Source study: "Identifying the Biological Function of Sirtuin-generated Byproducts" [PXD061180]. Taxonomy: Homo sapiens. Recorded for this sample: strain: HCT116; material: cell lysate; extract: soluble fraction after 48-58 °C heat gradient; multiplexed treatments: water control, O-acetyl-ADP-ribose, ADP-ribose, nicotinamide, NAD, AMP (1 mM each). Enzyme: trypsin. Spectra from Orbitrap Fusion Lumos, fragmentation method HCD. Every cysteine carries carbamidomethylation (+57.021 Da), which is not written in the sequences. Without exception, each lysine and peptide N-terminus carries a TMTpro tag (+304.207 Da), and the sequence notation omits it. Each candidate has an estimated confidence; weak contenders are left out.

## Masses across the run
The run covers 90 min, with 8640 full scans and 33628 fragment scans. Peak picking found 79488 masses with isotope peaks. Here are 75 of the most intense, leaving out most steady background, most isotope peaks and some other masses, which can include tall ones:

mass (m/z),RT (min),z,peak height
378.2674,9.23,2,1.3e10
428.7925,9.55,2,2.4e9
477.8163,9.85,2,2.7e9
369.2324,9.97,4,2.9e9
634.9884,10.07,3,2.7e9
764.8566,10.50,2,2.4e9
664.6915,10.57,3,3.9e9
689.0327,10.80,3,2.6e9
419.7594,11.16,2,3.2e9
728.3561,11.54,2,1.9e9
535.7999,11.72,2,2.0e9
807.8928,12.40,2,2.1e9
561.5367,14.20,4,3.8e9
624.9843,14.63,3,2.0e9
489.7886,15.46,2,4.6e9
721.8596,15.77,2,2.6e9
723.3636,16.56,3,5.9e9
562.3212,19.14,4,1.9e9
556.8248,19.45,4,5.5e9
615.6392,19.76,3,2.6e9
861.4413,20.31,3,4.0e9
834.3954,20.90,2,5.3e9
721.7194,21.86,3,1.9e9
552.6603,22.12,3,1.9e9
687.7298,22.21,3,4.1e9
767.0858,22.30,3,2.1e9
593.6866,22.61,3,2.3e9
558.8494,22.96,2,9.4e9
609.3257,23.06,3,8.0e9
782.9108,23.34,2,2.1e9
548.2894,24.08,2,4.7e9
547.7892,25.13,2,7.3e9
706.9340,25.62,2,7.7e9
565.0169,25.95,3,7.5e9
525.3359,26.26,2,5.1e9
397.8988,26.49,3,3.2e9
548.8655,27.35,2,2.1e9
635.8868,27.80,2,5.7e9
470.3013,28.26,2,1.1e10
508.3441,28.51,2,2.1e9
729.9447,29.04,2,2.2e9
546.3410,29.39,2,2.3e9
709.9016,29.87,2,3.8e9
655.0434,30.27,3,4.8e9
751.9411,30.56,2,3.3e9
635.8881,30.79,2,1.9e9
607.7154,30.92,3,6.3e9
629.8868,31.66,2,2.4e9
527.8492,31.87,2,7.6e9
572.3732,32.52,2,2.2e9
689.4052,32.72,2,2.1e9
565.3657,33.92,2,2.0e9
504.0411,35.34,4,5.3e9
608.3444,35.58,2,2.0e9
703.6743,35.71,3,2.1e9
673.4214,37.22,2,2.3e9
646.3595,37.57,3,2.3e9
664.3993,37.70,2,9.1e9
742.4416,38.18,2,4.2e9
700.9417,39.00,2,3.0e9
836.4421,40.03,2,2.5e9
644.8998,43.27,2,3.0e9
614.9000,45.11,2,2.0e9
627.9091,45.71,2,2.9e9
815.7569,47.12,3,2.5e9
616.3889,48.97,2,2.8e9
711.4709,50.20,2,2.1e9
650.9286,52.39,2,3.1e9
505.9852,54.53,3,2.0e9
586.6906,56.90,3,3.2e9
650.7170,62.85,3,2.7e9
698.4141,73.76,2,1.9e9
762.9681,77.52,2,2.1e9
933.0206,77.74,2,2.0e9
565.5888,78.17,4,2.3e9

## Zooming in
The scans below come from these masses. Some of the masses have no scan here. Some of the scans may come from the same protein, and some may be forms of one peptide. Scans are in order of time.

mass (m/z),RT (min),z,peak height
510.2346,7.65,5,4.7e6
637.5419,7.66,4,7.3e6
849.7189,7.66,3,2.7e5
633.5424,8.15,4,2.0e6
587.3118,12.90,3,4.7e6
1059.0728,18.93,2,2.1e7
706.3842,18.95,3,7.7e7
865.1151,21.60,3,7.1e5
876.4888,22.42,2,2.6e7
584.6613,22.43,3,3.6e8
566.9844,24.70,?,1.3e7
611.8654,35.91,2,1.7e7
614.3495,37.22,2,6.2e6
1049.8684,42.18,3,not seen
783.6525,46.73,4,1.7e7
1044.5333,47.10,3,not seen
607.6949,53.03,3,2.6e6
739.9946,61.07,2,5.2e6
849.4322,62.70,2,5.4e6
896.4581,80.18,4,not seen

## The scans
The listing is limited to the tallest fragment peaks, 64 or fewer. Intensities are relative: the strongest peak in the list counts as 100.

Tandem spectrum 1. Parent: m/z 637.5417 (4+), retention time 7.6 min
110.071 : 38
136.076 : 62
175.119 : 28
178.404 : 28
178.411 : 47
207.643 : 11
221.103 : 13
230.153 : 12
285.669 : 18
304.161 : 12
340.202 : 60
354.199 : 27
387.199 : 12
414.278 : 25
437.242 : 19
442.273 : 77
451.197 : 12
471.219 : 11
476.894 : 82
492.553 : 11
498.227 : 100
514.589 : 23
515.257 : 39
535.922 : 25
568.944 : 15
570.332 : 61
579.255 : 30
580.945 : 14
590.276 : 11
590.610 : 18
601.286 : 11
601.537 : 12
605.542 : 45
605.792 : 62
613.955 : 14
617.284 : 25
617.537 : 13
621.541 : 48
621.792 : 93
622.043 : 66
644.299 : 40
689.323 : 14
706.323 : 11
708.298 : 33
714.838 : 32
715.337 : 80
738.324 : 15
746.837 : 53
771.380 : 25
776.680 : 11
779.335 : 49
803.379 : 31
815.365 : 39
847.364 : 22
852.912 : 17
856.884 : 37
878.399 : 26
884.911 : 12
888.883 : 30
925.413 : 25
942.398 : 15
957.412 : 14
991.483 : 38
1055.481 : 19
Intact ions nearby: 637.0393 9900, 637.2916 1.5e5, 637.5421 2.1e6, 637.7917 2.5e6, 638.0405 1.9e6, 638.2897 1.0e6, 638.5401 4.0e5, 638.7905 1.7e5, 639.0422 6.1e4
Best candidate: HQHM(+15.99)HDRDDLYAEQM(+15.99)ER
Conf.: 99%
Protein: FACT complex subunit SPT16 (SUPT16H, Q9Y5B9)
Annotated peaks:
110.071	imm H
136.076	imm Y
175.119	y(1)
285.669	b(2)²⁺
304.161	y(2)
354.199	b(3)²⁺
387.199	y(3)-CH4SO
414.278	a(1)
442.273	b(1)
451.197	y(3)
498.227	b(9)³⁺
515.257	y(4)-CH4SO
535.922	b(10)³⁺
570.332	b(2)
579.255	y(4)
590.276	b(11)³⁺
590.610	b(11)³⁺ isotope
613.955	b(12)³⁺
621.541	precursor-CH4SO⁴⁺
621.792	precursor-CH4SO⁴⁺ isotope
622.043	precursor-CH4SO⁴⁺ 2nd isotope
644.299	y(5)-CH4SO
689.323	b(8)²⁺
708.298	y(5)
715.337	y(6)-CH4SO
738.324	b(9)-NH3²⁺
746.837	b(9)²⁺
779.335	y(6)
803.379	b(10)²⁺
815.365	y(13)-CH4SO²⁺
847.364	y(13)²⁺
878.399	y(7)-CH4SO
884.911	b(11)²⁺
942.398	y(7)
991.483	b(5)
1055.481	y(8)

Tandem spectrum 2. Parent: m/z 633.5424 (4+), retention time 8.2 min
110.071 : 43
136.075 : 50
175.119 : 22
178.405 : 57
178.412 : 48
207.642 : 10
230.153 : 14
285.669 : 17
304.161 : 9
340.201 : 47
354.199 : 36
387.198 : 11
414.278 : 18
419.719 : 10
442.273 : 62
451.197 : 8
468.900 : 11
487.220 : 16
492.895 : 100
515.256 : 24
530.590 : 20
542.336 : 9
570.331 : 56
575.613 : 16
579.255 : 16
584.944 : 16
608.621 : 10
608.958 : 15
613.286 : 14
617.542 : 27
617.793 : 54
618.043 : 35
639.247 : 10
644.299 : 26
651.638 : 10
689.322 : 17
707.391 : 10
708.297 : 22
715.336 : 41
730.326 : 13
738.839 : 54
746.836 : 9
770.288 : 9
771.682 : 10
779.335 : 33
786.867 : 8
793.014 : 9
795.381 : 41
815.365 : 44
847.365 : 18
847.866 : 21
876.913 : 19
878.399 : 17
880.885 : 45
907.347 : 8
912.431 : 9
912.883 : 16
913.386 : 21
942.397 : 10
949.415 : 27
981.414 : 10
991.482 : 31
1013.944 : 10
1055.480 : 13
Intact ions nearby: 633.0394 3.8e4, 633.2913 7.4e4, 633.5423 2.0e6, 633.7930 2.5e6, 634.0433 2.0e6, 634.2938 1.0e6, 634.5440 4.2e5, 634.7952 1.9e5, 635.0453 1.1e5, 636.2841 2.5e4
Relative to scan 1, the neutral mass is about 16.00 Da lighter. Recurring here: scan 1's y(2), y(3), y(4), y(5), y(6), y(7), y(8) and y(13)²⁺. Shifted by that mass, divided by the ion's charge: that scan's b(9)²⁺ to 738.839, b(9)³⁺ to 492.895, b(10)²⁺ to 795.381, b(10)³⁺ to 530.590, b(11)²⁺ to 876.913.
Best candidate: HQHMHDRDDLYAEQM(+15.99)ER
Conf.: 99%
Protein: FACT complex subunit SPT16 (SUPT16H, Q9Y5B9)
Annotated peaks:
110.071	imm H
136.075	imm Y
175.119	y(1)
285.669	b(2)²⁺
304.161	y(2)
354.199	b(3)²⁺
387.198	y(3)-CH4SO
414.278	a(1)
419.719	b(4)²⁺
442.273	b(1)
451.197	y(3)
492.895	b(9)³⁺
515.256	y(4)-CH4SO
530.590	b(10)³⁺
542.336	a(2)
570.331	b(2)
579.255	y(4)
584.944	b(11)³⁺
608.621	b(12)³⁺
608.958	b(12)³⁺ isotope
617.542	precursor-CH4SO⁴⁺
617.793	precursor-CH4SO⁴⁺ isotope
618.043	precursor-CH4SO⁴⁺ 2nd isotope
644.299	y(5)-CH4SO
651.638	b(13)³⁺
707.391	b(3)
708.297	y(5)
715.336	y(6)-CH4SO
730.326	b(9)-NH3²⁺
738.839	b(9)²⁺
779.335	y(6)
786.867	b(10)-NH3²⁺
795.381	b(10)²⁺
815.365	y(13)-CH4SO²⁺
847.365	y(13)²⁺
847.866	y(13)²⁺ isotope
876.913	b(11)²⁺
878.399	y(7)-CH4SO
880.885	y(14)-CH4SO²⁺
912.431	b(12)²⁺
912.883	y(14)²⁺
913.386	y(14)²⁺ isotope
942.397	y(7)
949.415	y(15)-CH4SO²⁺
981.414	y(15)²⁺
991.482	y(8)-CH4SO
1055.480	y(8)

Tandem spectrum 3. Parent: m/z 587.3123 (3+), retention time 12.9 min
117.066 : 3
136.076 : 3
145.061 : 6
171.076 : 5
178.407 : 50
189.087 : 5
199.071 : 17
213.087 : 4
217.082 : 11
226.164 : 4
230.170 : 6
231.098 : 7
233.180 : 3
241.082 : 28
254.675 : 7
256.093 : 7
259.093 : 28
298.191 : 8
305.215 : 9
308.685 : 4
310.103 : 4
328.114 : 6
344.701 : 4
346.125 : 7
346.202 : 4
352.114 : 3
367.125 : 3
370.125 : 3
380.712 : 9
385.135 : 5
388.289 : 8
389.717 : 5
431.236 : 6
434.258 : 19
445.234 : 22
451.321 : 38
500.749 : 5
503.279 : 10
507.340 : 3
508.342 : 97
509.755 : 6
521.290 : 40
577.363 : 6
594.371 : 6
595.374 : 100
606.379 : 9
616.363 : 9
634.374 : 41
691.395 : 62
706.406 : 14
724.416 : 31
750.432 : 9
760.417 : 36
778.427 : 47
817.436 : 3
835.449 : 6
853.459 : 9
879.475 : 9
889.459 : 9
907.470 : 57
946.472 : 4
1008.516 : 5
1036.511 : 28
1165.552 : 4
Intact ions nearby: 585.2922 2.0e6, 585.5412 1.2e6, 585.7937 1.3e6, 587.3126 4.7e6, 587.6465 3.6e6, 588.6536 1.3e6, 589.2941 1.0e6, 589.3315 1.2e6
Best candidate: ESLGSEEESGK
Conf.: 99%
Protein: FACT complex subunit SPT16 (SUPT16H, Q9Y5B9)
Annotated peaks:
117.066	internal GS-CO
145.061	internal GS
189.087	internal SE-CO
199.071	internal SE-H2O
217.082	internal SE
226.164	y(1)²⁺
231.098	internal EE-CO
241.082	internal EE-H2O
254.675	y(2)²⁺
259.093	internal EE
298.191	y(3)²⁺
305.215	tag ion
328.114	internal SEE-H2O
346.125	internal SEE
434.258	b(1)
451.321	y(1)
503.279	b(2)-H2O
508.342	y(2)
521.290	b(2)
577.363	y(3)-H2O
595.374	y(3)
606.379	a(3)
616.363	b(3)-H2O
634.374	b(3)
691.395	b(4)
706.406	y(4)-H2O
724.416	y(4)
750.432	a(5)
760.417	b(5)-H2O
778.427	b(5)
835.449	y(5)-H2O
853.459	y(5)
879.475	a(6)
889.459	b(6)-H2O
907.470	b(6)
1008.516	a(7)
1036.511	b(7)
1165.552	b(8)

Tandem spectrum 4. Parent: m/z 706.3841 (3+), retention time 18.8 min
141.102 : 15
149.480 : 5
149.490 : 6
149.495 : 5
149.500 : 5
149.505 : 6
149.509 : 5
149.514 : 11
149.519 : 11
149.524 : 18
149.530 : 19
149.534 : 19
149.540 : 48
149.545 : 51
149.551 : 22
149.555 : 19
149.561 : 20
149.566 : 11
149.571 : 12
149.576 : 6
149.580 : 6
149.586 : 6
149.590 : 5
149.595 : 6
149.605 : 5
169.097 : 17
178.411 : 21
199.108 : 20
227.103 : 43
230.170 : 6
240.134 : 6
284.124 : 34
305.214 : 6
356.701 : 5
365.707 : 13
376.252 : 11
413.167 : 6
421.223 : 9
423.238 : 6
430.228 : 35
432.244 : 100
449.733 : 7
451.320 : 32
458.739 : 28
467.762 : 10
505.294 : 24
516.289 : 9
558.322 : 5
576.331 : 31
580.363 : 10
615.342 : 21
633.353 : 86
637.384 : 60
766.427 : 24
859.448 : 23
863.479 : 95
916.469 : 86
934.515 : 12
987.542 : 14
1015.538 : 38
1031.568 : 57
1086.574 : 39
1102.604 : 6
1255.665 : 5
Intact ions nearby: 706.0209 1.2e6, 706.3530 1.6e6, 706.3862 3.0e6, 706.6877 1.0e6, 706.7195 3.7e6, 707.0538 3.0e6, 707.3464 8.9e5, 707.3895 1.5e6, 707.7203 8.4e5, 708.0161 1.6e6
Best candidate: AEAGPEGVAPAPEGEK
Conf.: 99%
Protein: Hypoxia up-regulated protein 1 (HYOU1, Q9Y4L1)
Annotated peaks:
141.102	internal AP-CO
169.097	internal AP
199.108	internal PE-CO
227.103	internal PE
240.134	internal APA
284.124	internal GPE
305.214	tag ion
376.252	b(1)
413.167	internal PEGE
423.238	y(5)-H2O²⁺
432.244	y(5)²⁺
451.320	y(1)
467.762	y(6)²⁺
505.294	b(2)
516.289	y(7)²⁺
558.322	b(3)-H2O
576.331	b(3)
580.363	y(2)
615.342	b(4)-H2O
633.353	b(4)
637.384	y(3)
766.427	y(4)
859.448	b(6)
863.479	y(5)
916.469	b(7)
934.515	y(6)
987.542	a(8)
1015.538	b(8)
1031.568	y(7)
1086.574	b(9)
1102.604	y(8)

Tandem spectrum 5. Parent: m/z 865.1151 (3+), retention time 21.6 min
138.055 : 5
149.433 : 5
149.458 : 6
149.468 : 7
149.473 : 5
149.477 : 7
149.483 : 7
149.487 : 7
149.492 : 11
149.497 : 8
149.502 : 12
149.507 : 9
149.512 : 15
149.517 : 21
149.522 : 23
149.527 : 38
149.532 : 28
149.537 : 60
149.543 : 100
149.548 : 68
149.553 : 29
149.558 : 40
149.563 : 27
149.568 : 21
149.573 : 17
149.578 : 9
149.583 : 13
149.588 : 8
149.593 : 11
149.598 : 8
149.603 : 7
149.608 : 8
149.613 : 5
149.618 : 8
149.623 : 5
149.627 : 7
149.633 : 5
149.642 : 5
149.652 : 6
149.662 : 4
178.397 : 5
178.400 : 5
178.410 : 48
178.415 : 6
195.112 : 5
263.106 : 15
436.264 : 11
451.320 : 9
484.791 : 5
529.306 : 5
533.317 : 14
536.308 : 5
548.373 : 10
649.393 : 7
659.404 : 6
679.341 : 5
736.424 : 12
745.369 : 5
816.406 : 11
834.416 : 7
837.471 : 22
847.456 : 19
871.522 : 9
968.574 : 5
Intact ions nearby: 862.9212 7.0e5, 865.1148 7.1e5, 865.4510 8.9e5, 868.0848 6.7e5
Best candidate: EEAEAPVED(-18.01)GSQPPPPEPK
Conf.: 10%
Not ruled out: EEAEAPVEDGS(-18.01)QPPPPEPK, 5%; EEAEAPVE(-18.01)DGSQPPPPEPK, 5%
Protein: Hypoxia up-regulated protein 1 (HYOU1, Q9Y4L1), if the peptide is right
Annotated peaks under the best match:
436.264	y(5)²⁺
451.320	y(1)
484.791	y(6)²⁺
533.317	y(7)²⁺
548.373	y(2)
659.404	y(3)-H2O
745.369	b(4)-H2O
816.406	b(5)-H2O
834.416	b(5)
871.522	y(5)
968.574	y(6)

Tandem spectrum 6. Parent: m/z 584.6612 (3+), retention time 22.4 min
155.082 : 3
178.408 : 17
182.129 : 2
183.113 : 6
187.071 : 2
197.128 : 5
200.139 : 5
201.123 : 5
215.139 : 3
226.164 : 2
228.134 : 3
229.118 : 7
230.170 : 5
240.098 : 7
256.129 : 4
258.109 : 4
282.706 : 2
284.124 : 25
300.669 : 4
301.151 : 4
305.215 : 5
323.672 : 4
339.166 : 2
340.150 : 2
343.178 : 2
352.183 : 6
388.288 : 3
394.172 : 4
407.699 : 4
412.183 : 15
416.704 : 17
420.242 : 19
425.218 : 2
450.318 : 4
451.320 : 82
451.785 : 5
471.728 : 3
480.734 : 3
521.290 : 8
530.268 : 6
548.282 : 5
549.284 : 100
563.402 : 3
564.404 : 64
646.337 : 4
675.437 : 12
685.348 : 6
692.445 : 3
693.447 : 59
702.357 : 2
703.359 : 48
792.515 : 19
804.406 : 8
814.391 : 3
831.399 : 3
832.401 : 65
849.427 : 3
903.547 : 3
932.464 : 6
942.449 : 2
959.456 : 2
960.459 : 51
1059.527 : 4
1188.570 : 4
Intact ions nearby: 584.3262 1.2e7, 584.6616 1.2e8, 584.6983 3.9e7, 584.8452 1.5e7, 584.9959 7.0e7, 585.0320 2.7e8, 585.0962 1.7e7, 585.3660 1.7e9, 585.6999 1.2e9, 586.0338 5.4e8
Best candidate: DEPGEQVELK
Conf.: 99%
Protein: Hypoxia up-regulated protein 1 (HYOU1, Q9Y4L1)
Annotated peaks:
155.082	internal PG
187.071	internal GE
200.139	internal QV-CO
201.123	internal VE-CO
226.164	y(1)²⁺
228.134	internal QV
229.118	internal VE
240.098	internal EQ-H2O
258.109	internal EQ
282.706	y(2)²⁺
284.124	internal EPG
305.215	tag ion
412.183	internal PGEQ
420.242	b(1)
451.320	y(1)
451.785	y(5)-H2O²⁺
521.290	a(2)
549.284	b(2)
564.404	y(2)
646.337	b(3)
675.437	y(3)-H2O
685.348	b(4)-H2O
693.447	y(3)
703.359	b(4)
792.515	y(4)
804.406	a(5)
814.391	b(5)-H2O
832.401	b(5)
903.547	y(5)-NH3
932.464	a(6)
942.449	b(6)-H2O
960.459	b(6)
1059.527	b(7)
1188.570	b(8)

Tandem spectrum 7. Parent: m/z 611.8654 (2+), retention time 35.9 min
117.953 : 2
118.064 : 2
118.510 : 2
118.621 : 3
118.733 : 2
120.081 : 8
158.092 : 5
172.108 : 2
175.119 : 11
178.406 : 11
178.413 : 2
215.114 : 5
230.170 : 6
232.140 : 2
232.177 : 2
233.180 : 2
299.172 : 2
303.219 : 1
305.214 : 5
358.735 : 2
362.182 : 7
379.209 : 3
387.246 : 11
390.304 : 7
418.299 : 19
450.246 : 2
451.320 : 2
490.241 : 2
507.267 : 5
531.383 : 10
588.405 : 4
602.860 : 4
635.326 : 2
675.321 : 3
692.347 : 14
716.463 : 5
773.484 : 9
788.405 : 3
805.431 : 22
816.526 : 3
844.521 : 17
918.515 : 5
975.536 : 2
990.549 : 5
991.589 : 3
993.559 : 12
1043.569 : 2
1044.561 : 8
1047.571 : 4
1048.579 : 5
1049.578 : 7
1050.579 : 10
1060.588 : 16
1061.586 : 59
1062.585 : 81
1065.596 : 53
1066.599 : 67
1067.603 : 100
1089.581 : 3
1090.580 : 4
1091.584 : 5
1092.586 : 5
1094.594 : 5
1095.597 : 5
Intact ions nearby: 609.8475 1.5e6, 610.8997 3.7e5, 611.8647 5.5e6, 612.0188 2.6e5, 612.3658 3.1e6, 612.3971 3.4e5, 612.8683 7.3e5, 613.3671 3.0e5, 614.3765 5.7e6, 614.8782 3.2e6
Best candidate: LLGQGAFGR
Conf.: 99%
Protein: Mitogen-activated protein kinase kinase kinase 2 (MAP3K2, Q9Y2U5) (or a close relative)
Annotated peaks:
120.081	imm F
158.092	y(1)-NH3
175.119	y(1)
215.114	y(2)-NH3
232.140	y(2)
299.172	internal LGQ
305.214	tag ion
362.182	y(3)-NH3
379.209	y(3)
390.304	a(1)
418.299	b(1)
450.246	y(4)
490.241	y(5)-NH3
507.267	y(5)
531.383	b(2)
588.405	b(3)
602.860	precursor-H2O²⁺
635.326	y(6)
675.321	y(7)-NH3
692.347	y(7)
716.463	b(4)
773.484	b(5)
788.405	y(8)-NH3
805.431	y(8)
816.526	a(6)
844.521	b(6)
991.589	b(7)

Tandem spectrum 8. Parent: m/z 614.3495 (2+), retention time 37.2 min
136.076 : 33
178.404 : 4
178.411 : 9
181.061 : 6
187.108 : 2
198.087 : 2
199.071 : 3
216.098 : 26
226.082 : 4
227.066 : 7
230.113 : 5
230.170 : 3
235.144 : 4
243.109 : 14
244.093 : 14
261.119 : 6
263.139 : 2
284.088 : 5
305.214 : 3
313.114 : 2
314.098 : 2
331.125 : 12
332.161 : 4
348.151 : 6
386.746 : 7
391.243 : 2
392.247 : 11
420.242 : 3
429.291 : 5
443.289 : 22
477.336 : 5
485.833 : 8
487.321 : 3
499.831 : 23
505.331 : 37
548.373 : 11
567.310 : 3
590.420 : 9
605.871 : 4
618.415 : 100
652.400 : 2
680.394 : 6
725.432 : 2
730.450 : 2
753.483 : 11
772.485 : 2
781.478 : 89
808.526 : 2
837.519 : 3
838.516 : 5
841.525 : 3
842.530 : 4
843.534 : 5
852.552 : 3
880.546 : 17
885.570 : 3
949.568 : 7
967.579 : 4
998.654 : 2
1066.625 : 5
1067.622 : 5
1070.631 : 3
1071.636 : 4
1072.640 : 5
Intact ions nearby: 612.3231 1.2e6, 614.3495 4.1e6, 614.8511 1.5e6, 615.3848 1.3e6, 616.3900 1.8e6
Best candidate: SLIYVSQN
Conf.: 99%
Protein: Receptor-interacting serine/threonine-protein kinase 1 (RIPK1, Q13546)
Annotated peaks:
136.076	imm Y
187.108	internal VS
198.087	internal SQ-H2O
216.098	internal SQ
235.144	internal YV-CO
243.109	y(2)-H2O
244.093	y(2)-NH3
261.119	y(2)
263.139	internal YV
305.214	tag ion
331.125	y(3)-NH3
348.151	y(3)
392.247	b(1)
477.336	a(2)
487.321	b(2)-H2O
505.331	b(2)
590.420	a(3)
618.415	b(3)
753.483	a(4)
781.478	b(4)
852.552	a(5)
880.546	b(5)
949.568	b(6)-H2O
967.579	b(6)

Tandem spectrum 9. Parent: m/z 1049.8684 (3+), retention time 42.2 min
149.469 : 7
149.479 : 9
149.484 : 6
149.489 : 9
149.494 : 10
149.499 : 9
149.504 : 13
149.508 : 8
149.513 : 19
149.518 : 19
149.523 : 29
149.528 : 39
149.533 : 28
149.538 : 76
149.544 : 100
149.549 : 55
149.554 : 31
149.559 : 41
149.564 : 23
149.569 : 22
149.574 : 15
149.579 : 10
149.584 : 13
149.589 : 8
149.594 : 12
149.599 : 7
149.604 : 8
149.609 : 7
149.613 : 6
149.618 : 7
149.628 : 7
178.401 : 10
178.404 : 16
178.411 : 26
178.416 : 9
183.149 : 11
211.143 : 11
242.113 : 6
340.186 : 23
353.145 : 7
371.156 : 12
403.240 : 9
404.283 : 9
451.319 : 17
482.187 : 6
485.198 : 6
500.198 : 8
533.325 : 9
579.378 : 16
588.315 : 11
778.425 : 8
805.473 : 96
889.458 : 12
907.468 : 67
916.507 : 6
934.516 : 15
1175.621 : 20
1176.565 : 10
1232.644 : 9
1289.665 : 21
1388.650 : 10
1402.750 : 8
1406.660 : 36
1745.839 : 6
Best candidate: VETGSEPGDTEPLELGGP(+15.99)GAEPEQK
Conf.: 70%
Protein: Hypoxia up-regulated protein 1 (HYOU1, Q9Y4L1), if the peptide is right
Annotated peaks:
242.113	internal P(+15.99)GA
340.186	internal EPL
371.156	internal GSEP
403.240	y(4)²⁺
404.283	b(1)
451.319	y(1)
500.198	internal PGDTE
533.325	b(2)
579.378	y(2)
588.315	y(8)²⁺
778.425	b(5)
805.473	y(4)
889.458	b(6)-H2O
907.468	b(6)
916.507	y(5)-H2O
934.516	y(5)
1175.621	y(8)
1176.565	b(9)
1232.644	y(9)
1289.665	y(10)
1388.650	b(11)-H2O
1402.750	y(11)
1406.660	b(11)
1745.839	b(14)

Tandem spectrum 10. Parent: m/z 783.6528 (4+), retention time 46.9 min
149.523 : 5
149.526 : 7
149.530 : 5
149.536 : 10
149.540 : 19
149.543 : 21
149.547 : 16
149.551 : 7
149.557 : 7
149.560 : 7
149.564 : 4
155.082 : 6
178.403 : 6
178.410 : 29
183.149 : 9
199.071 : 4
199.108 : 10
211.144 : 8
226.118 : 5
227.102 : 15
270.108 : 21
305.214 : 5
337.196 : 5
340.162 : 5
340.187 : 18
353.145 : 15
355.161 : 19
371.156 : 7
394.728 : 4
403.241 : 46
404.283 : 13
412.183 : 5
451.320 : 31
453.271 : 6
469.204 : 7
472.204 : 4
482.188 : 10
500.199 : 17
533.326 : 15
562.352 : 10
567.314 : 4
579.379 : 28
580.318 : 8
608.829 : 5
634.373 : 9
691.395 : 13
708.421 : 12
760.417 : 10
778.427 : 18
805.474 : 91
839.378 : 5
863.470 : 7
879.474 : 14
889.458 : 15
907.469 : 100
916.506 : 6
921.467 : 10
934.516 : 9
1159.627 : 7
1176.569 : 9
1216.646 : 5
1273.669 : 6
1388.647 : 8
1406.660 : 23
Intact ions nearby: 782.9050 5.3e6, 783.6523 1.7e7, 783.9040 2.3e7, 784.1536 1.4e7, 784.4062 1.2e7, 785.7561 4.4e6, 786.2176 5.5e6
Best candidate: VETGSEPGDTEPLELGGPGAEPEQK
Conf.: 99%
Protein: Hypoxia up-regulated protein 1 (HYOU1, Q9Y4L1)
Annotated peaks:
155.082	internal PG
183.149	internal PL-CO
199.108	internal EP-CO
211.144	internal PL
226.118	internal PGA
227.102	internal EP
270.108	internal PGD
305.214	tag ion
340.187	internal EPL
355.161	internal PEQ
371.156	internal GSEP
394.728	y(4)-NH3²⁺
403.241	y(4)²⁺
404.283	b(1)
451.320	y(1)
453.271	internal PLEL
500.199	internal PGDTE
533.326	b(2)
562.352	y(2)-NH3
567.314	internal PLELGG
579.379	y(2)
580.318	y(8)²⁺
608.829	y(9)²⁺
634.373	b(3)
691.395	b(4)
708.421	y(3)
760.417	b(5)-H2O
778.427	b(5)
805.474	y(4)
863.470	y(14)²⁺
879.474	a(6)
889.458	b(6)-H2O
907.469	b(6)
916.506	y(5)-H2O
934.516	y(5)
1159.627	y(8)
1176.569	b(9)
1216.646	y(9)
1273.669	y(10)
1388.647	b(11)-H2O
1406.660	b(11)

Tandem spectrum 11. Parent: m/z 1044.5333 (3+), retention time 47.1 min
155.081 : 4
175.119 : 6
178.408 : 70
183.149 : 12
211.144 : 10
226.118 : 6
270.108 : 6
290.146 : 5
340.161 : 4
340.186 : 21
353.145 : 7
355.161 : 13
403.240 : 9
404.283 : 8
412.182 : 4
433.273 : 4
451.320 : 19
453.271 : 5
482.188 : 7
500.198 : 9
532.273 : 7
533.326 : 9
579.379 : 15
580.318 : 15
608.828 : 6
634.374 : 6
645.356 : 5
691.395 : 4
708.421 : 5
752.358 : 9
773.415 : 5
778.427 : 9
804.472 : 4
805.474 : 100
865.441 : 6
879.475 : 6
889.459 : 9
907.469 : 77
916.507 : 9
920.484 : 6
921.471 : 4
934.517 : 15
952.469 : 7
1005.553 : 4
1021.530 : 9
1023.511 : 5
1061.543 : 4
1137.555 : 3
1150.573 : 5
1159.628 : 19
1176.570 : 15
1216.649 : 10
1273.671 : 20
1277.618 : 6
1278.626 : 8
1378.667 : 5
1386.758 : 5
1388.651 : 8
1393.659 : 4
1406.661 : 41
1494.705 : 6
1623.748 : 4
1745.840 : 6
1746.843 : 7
Same neutral mass as scan 10, in a different charge state and at about the same time. Shared peaks include scan 10's y(4), y(4)²⁺, y(5), y(8), y(8)²⁺, y(9), y(9)²⁺ and y(10).
Best candidate: VETGSEPGDTEPLELGGPGAEPEQK
Conf.: 99%
Protein: Hypoxia up-regulated protein 1 (HYOU1, Q9Y4L1)
Annotated peaks:
155.081	internal PG
183.149	internal PL-CO
211.144	internal PL
226.118	internal PGA
270.108	internal PGD
340.186	internal EPL
355.161	internal PEQ
403.240	y(4)²⁺
404.283	b(1)
451.320	y(1)
453.271	internal PLEL
500.198	internal PGDTE
533.326	b(2)
579.379	y(2)
580.318	y(8)²⁺
608.828	y(9)²⁺
634.374	b(3)
691.395	b(4)
708.421	y(3)
778.427	b(5)
805.474	y(4)
879.475	a(6)
889.459	b(6)-H2O
907.469	b(6)
916.507	y(5)-H2O
934.517	y(5)
1005.553	y(6)
1061.543	b(8)
1159.628	y(8)
1176.570	b(9)
1216.649	y(9)
1273.671	y(10)
1277.618	b(10)
1278.626	b(10) isotope
1378.667	a(11)
1386.758	y(11)
1388.651	b(11)-H2O
1406.661	b(11)
1745.840	b(14)
1746.843	b(14) isotope

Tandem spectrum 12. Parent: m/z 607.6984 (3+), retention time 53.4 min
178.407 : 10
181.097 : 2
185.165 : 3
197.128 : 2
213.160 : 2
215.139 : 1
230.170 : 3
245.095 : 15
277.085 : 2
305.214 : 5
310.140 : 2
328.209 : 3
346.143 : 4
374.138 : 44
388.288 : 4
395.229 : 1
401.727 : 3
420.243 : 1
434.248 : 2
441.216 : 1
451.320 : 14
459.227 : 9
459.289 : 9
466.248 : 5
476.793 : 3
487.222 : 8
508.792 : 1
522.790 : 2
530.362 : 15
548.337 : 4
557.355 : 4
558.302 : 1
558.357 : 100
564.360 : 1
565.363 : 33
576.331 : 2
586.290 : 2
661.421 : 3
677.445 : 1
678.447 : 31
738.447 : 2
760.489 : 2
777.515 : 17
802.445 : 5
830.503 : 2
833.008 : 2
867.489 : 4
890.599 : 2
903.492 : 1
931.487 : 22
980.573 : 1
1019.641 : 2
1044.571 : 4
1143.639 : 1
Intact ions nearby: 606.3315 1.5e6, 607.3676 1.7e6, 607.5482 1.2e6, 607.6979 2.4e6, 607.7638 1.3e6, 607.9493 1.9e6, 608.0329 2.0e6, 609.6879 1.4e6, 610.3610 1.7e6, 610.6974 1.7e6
Best candidate: PGVPM(+15.99)EIVLNK
Conf.: 99%
Protein: Hypoxia up-regulated protein 1 (HYOU1, Q9Y4L1)
Annotated peaks:
185.165	internal IV-CO
197.128	internal VP
213.160	internal IV
245.095	internal PM(+15.99)
277.085	internal M(+15.99)E
305.214	tag ion
374.138	internal PM(+15.99)E
451.320	y(1)
459.289	b(2)
487.222	internal PM(+15.99)EI
530.362	a(3)
548.337	y(2)-NH3
558.357	b(3)
565.363	y(2)
586.290	internal PM(+15.99)EIV
661.421	y(3)-NH3
678.447	y(3)
738.447	b(5)-CH4SO
760.489	y(4)-NH3
777.515	y(4)
802.445	b(5)
867.489	b(6)-CH4SO
890.599	y(5)
903.492	a(6)
931.487	b(6)
980.573	b(7)-CH4SO
1019.641	y(6)
1044.571	b(7)
1143.639	b(8)

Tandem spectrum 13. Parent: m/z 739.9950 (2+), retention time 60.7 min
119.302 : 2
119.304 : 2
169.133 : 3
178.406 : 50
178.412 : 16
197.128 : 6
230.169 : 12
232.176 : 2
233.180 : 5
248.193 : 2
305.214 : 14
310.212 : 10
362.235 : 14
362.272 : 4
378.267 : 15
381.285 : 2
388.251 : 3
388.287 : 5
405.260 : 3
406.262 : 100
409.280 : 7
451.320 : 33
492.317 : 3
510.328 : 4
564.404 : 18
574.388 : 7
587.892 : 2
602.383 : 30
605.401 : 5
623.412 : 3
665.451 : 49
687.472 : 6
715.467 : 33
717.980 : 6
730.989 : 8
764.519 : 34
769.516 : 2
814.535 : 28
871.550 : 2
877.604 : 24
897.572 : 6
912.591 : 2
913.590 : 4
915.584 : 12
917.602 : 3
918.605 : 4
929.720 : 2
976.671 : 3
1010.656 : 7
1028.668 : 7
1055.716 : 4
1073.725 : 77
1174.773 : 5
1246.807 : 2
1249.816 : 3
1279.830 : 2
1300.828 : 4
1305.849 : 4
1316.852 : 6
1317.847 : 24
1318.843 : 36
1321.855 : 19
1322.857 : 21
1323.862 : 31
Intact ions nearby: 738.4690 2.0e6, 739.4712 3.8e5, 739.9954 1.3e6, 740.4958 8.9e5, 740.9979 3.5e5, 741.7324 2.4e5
Best candidate: TPVIVTLK
Conf.: 99%
Protein: Hypoxia up-regulated protein 1 (HYOU1, Q9Y4L1)
Annotated peaks:
169.133	internal PV-CO
197.128	internal PV
305.214	tag ion
310.212	internal PVI
378.267	a(1)
406.262	b(1)
409.280	internal PVIV
451.320	y(1)
510.328	internal PVIVT
564.404	y(2)
574.388	a(3)
602.383	b(3)
623.412	internal PVIVTL
665.451	y(3)
687.472	a(4)
715.467	b(4)
730.989	precursor-H2O²⁺
764.519	y(4)
814.535	b(5)
877.604	y(5)
897.572	b(6)-H2O
915.584	b(6)
976.671	y(6)
1010.656	b(7)-H2O
1028.668	b(7)
1055.716	y(7)-H2O
1073.725	y(7)

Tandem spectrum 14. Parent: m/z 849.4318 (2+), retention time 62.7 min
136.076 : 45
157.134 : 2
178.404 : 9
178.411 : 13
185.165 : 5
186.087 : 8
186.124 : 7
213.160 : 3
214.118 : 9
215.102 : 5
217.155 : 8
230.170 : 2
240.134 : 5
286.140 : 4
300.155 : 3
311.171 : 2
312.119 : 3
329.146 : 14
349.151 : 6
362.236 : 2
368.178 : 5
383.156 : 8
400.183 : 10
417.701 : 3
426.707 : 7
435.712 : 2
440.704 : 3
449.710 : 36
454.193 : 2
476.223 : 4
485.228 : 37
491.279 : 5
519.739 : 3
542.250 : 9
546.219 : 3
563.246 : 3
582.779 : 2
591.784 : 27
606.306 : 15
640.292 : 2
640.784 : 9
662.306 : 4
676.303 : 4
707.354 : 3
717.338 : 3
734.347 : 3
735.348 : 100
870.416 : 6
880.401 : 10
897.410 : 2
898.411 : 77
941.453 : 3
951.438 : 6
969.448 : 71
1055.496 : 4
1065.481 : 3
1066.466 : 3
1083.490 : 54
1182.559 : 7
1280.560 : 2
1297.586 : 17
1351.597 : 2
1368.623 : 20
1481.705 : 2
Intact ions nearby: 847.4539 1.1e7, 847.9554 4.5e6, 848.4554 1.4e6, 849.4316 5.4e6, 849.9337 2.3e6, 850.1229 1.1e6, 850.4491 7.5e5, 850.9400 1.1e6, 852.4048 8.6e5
Best candidate: GEDEYANVDAIVV
Conf.: 99%
Protein: FACT complex subunit SPT16 (SUPT16H, Q9Y5B9)
Annotated peaks:
136.076	imm Y
185.165	internal IV-CO
186.087	internal AN
186.124	internal NV-CO
213.160	internal IV
214.118	internal NV
215.102	internal VD
217.155	y(2)
286.140	internal VDA
300.155	internal DAI
329.146	internal NVD
349.151	internal YAN
362.236	b(1)
400.183	internal ANVD
491.279	b(2)
606.306	b(3)
707.354	a(4)
717.338	b(4)-H2O
735.348	b(4)
870.416	a(5)
880.401	b(5)-H2O
898.411	b(5)
941.453	a(6)
951.438	b(6)-H2O
969.448	b(6)
1055.496	a(7)
1065.481	b(7)-H2O
1066.466	b(7)-NH3
1083.490	b(7)
1182.559	b(8)
1280.560	b(9)-NH3
1297.586	b(9)
1351.597	b(10)-NH3
1368.623	b(10)
1481.705	b(11)

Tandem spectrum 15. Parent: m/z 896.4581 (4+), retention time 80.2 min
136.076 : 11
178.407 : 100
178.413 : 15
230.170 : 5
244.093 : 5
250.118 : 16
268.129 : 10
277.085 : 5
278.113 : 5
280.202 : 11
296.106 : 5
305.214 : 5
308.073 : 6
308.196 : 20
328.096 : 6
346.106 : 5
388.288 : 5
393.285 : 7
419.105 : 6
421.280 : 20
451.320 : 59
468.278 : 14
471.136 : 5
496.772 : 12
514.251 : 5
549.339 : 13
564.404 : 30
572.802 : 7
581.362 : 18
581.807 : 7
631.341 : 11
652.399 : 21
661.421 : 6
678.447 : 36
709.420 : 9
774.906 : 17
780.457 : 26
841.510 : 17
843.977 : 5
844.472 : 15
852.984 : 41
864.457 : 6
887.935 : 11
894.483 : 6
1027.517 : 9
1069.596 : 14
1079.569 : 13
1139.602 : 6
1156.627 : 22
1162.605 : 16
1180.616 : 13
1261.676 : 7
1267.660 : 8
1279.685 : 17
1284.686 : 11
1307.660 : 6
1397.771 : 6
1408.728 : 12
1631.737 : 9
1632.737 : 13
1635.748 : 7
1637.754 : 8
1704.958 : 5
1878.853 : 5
Best candidate: YLAGADPSTVEM(+15.99)CYPPIIQSGGNYNLK
Conf.: 99%
Protein: FACT complex subunit SPT16 (SUPT16H, Q9Y5B9)
Annotated peaks:
136.076	imm Y
244.093	internal GAD
250.118	internal NY-CO
277.085	internal EM(+15.99)
278.113	internal NY
305.214	tag ion
308.073	internal M(+15.99)C
308.196	internal PPI
421.280	internal PPII
451.320	y(1)
468.278	b(1)
471.136	internal M(+15.99)CY
514.251	internal PSTVE
549.339	internal PPIIQ
564.404	y(2)
581.362	b(2)
652.399	b(3)
661.421	y(3)-NH3
678.447	y(3)
709.420	b(4)
780.457	b(5)
841.510	y(4)
843.977	y(13)-H2O²⁺
844.472	y(13)-NH3²⁺
852.984	y(13)²⁺
1069.596	y(7)
1079.569	b(8)
1139.602	y(8)-NH3
1156.627	y(8)
1162.605	b(9)-H2O
1180.616	b(9)
1261.676	b(10)-H2O
1267.660	y(9)-NH3
1279.685	b(10)
1284.686	y(9)
1397.771	y(10)
1408.728	b(11)
1704.958	y(13)
1878.853	b(14)

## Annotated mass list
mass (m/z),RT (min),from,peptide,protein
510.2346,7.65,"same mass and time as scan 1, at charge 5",HQHM(+15.99)HDRDDLYAEQM(+15.99)ER,SUPT16H
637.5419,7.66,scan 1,HQHM(+15.99)HDRDDLYAEQM(+15.99)ER,SUPT16H
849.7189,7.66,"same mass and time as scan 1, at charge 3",HQHM(+15.99)HDRDDLYAEQM(+15.99)ER,SUPT16H
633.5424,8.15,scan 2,HQHMHDRDDLYAEQM(+15.99)ER,SUPT16H
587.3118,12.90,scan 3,ESLGSEEESGK,SUPT16H
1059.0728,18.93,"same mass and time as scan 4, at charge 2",AEAGPEGVAPAPEGEK,HYOU1
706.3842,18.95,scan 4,AEAGPEGVAPAPEGEK,HYOU1
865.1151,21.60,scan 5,EEAEAPVED(-18.01)GSQPPPPEPK (only a guess),"HYOU1, if the peptide is right"
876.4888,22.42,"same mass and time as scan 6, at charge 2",DEPGEQVELK,HYOU1
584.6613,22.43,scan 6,DEPGEQVELK,HYOU1
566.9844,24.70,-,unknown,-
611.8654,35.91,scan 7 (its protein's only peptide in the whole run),LLGQGAFGR,MAP3K2 (or a close relative) (rests on one peptide)
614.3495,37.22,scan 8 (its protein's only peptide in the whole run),SLIYVSQN,RIPK1 (rests on one peptide)
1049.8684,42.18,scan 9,VETGSEPGDTEPLELGGP(+15.99)GAEPEQK (uncertain),"HYOU1, if the peptide is right"
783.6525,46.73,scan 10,VETGSEPGDTEPLELGGPGAEPEQK,HYOU1
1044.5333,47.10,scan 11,VETGSEPGDTEPLELGGPGAEPEQK,HYOU1
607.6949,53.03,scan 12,PGVPM(+15.99)EIVLNK,HYOU1
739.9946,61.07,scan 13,TPVIVTLK,HYOU1
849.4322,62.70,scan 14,GEDEYANVDAIVV,SUPT16H
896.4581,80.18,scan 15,YLAGADPSTVEM(+15.99)CYPPIIQSGGNYNLK,SUPT16H

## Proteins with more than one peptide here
- Scans 1, 2, 3, 14 and 15: 4 peptides of FACT complex subunit SPT16 (SUPT16H, Q9Y5B9). These scans cover residues 24-36, 230-256, 754-770 and 978-988 of its 1047 residues.
- Scans 4, 6, 10, 11, 12 and 13: 5 peptides of Hypoxia up-regulated protein 1 (HYOU1, Q9Y4L1). These scans cover residues 52-62, 68-75, 614-623, 670-685 and 960-984 of its 999 residues. Scans 5 and 9 may belong here too.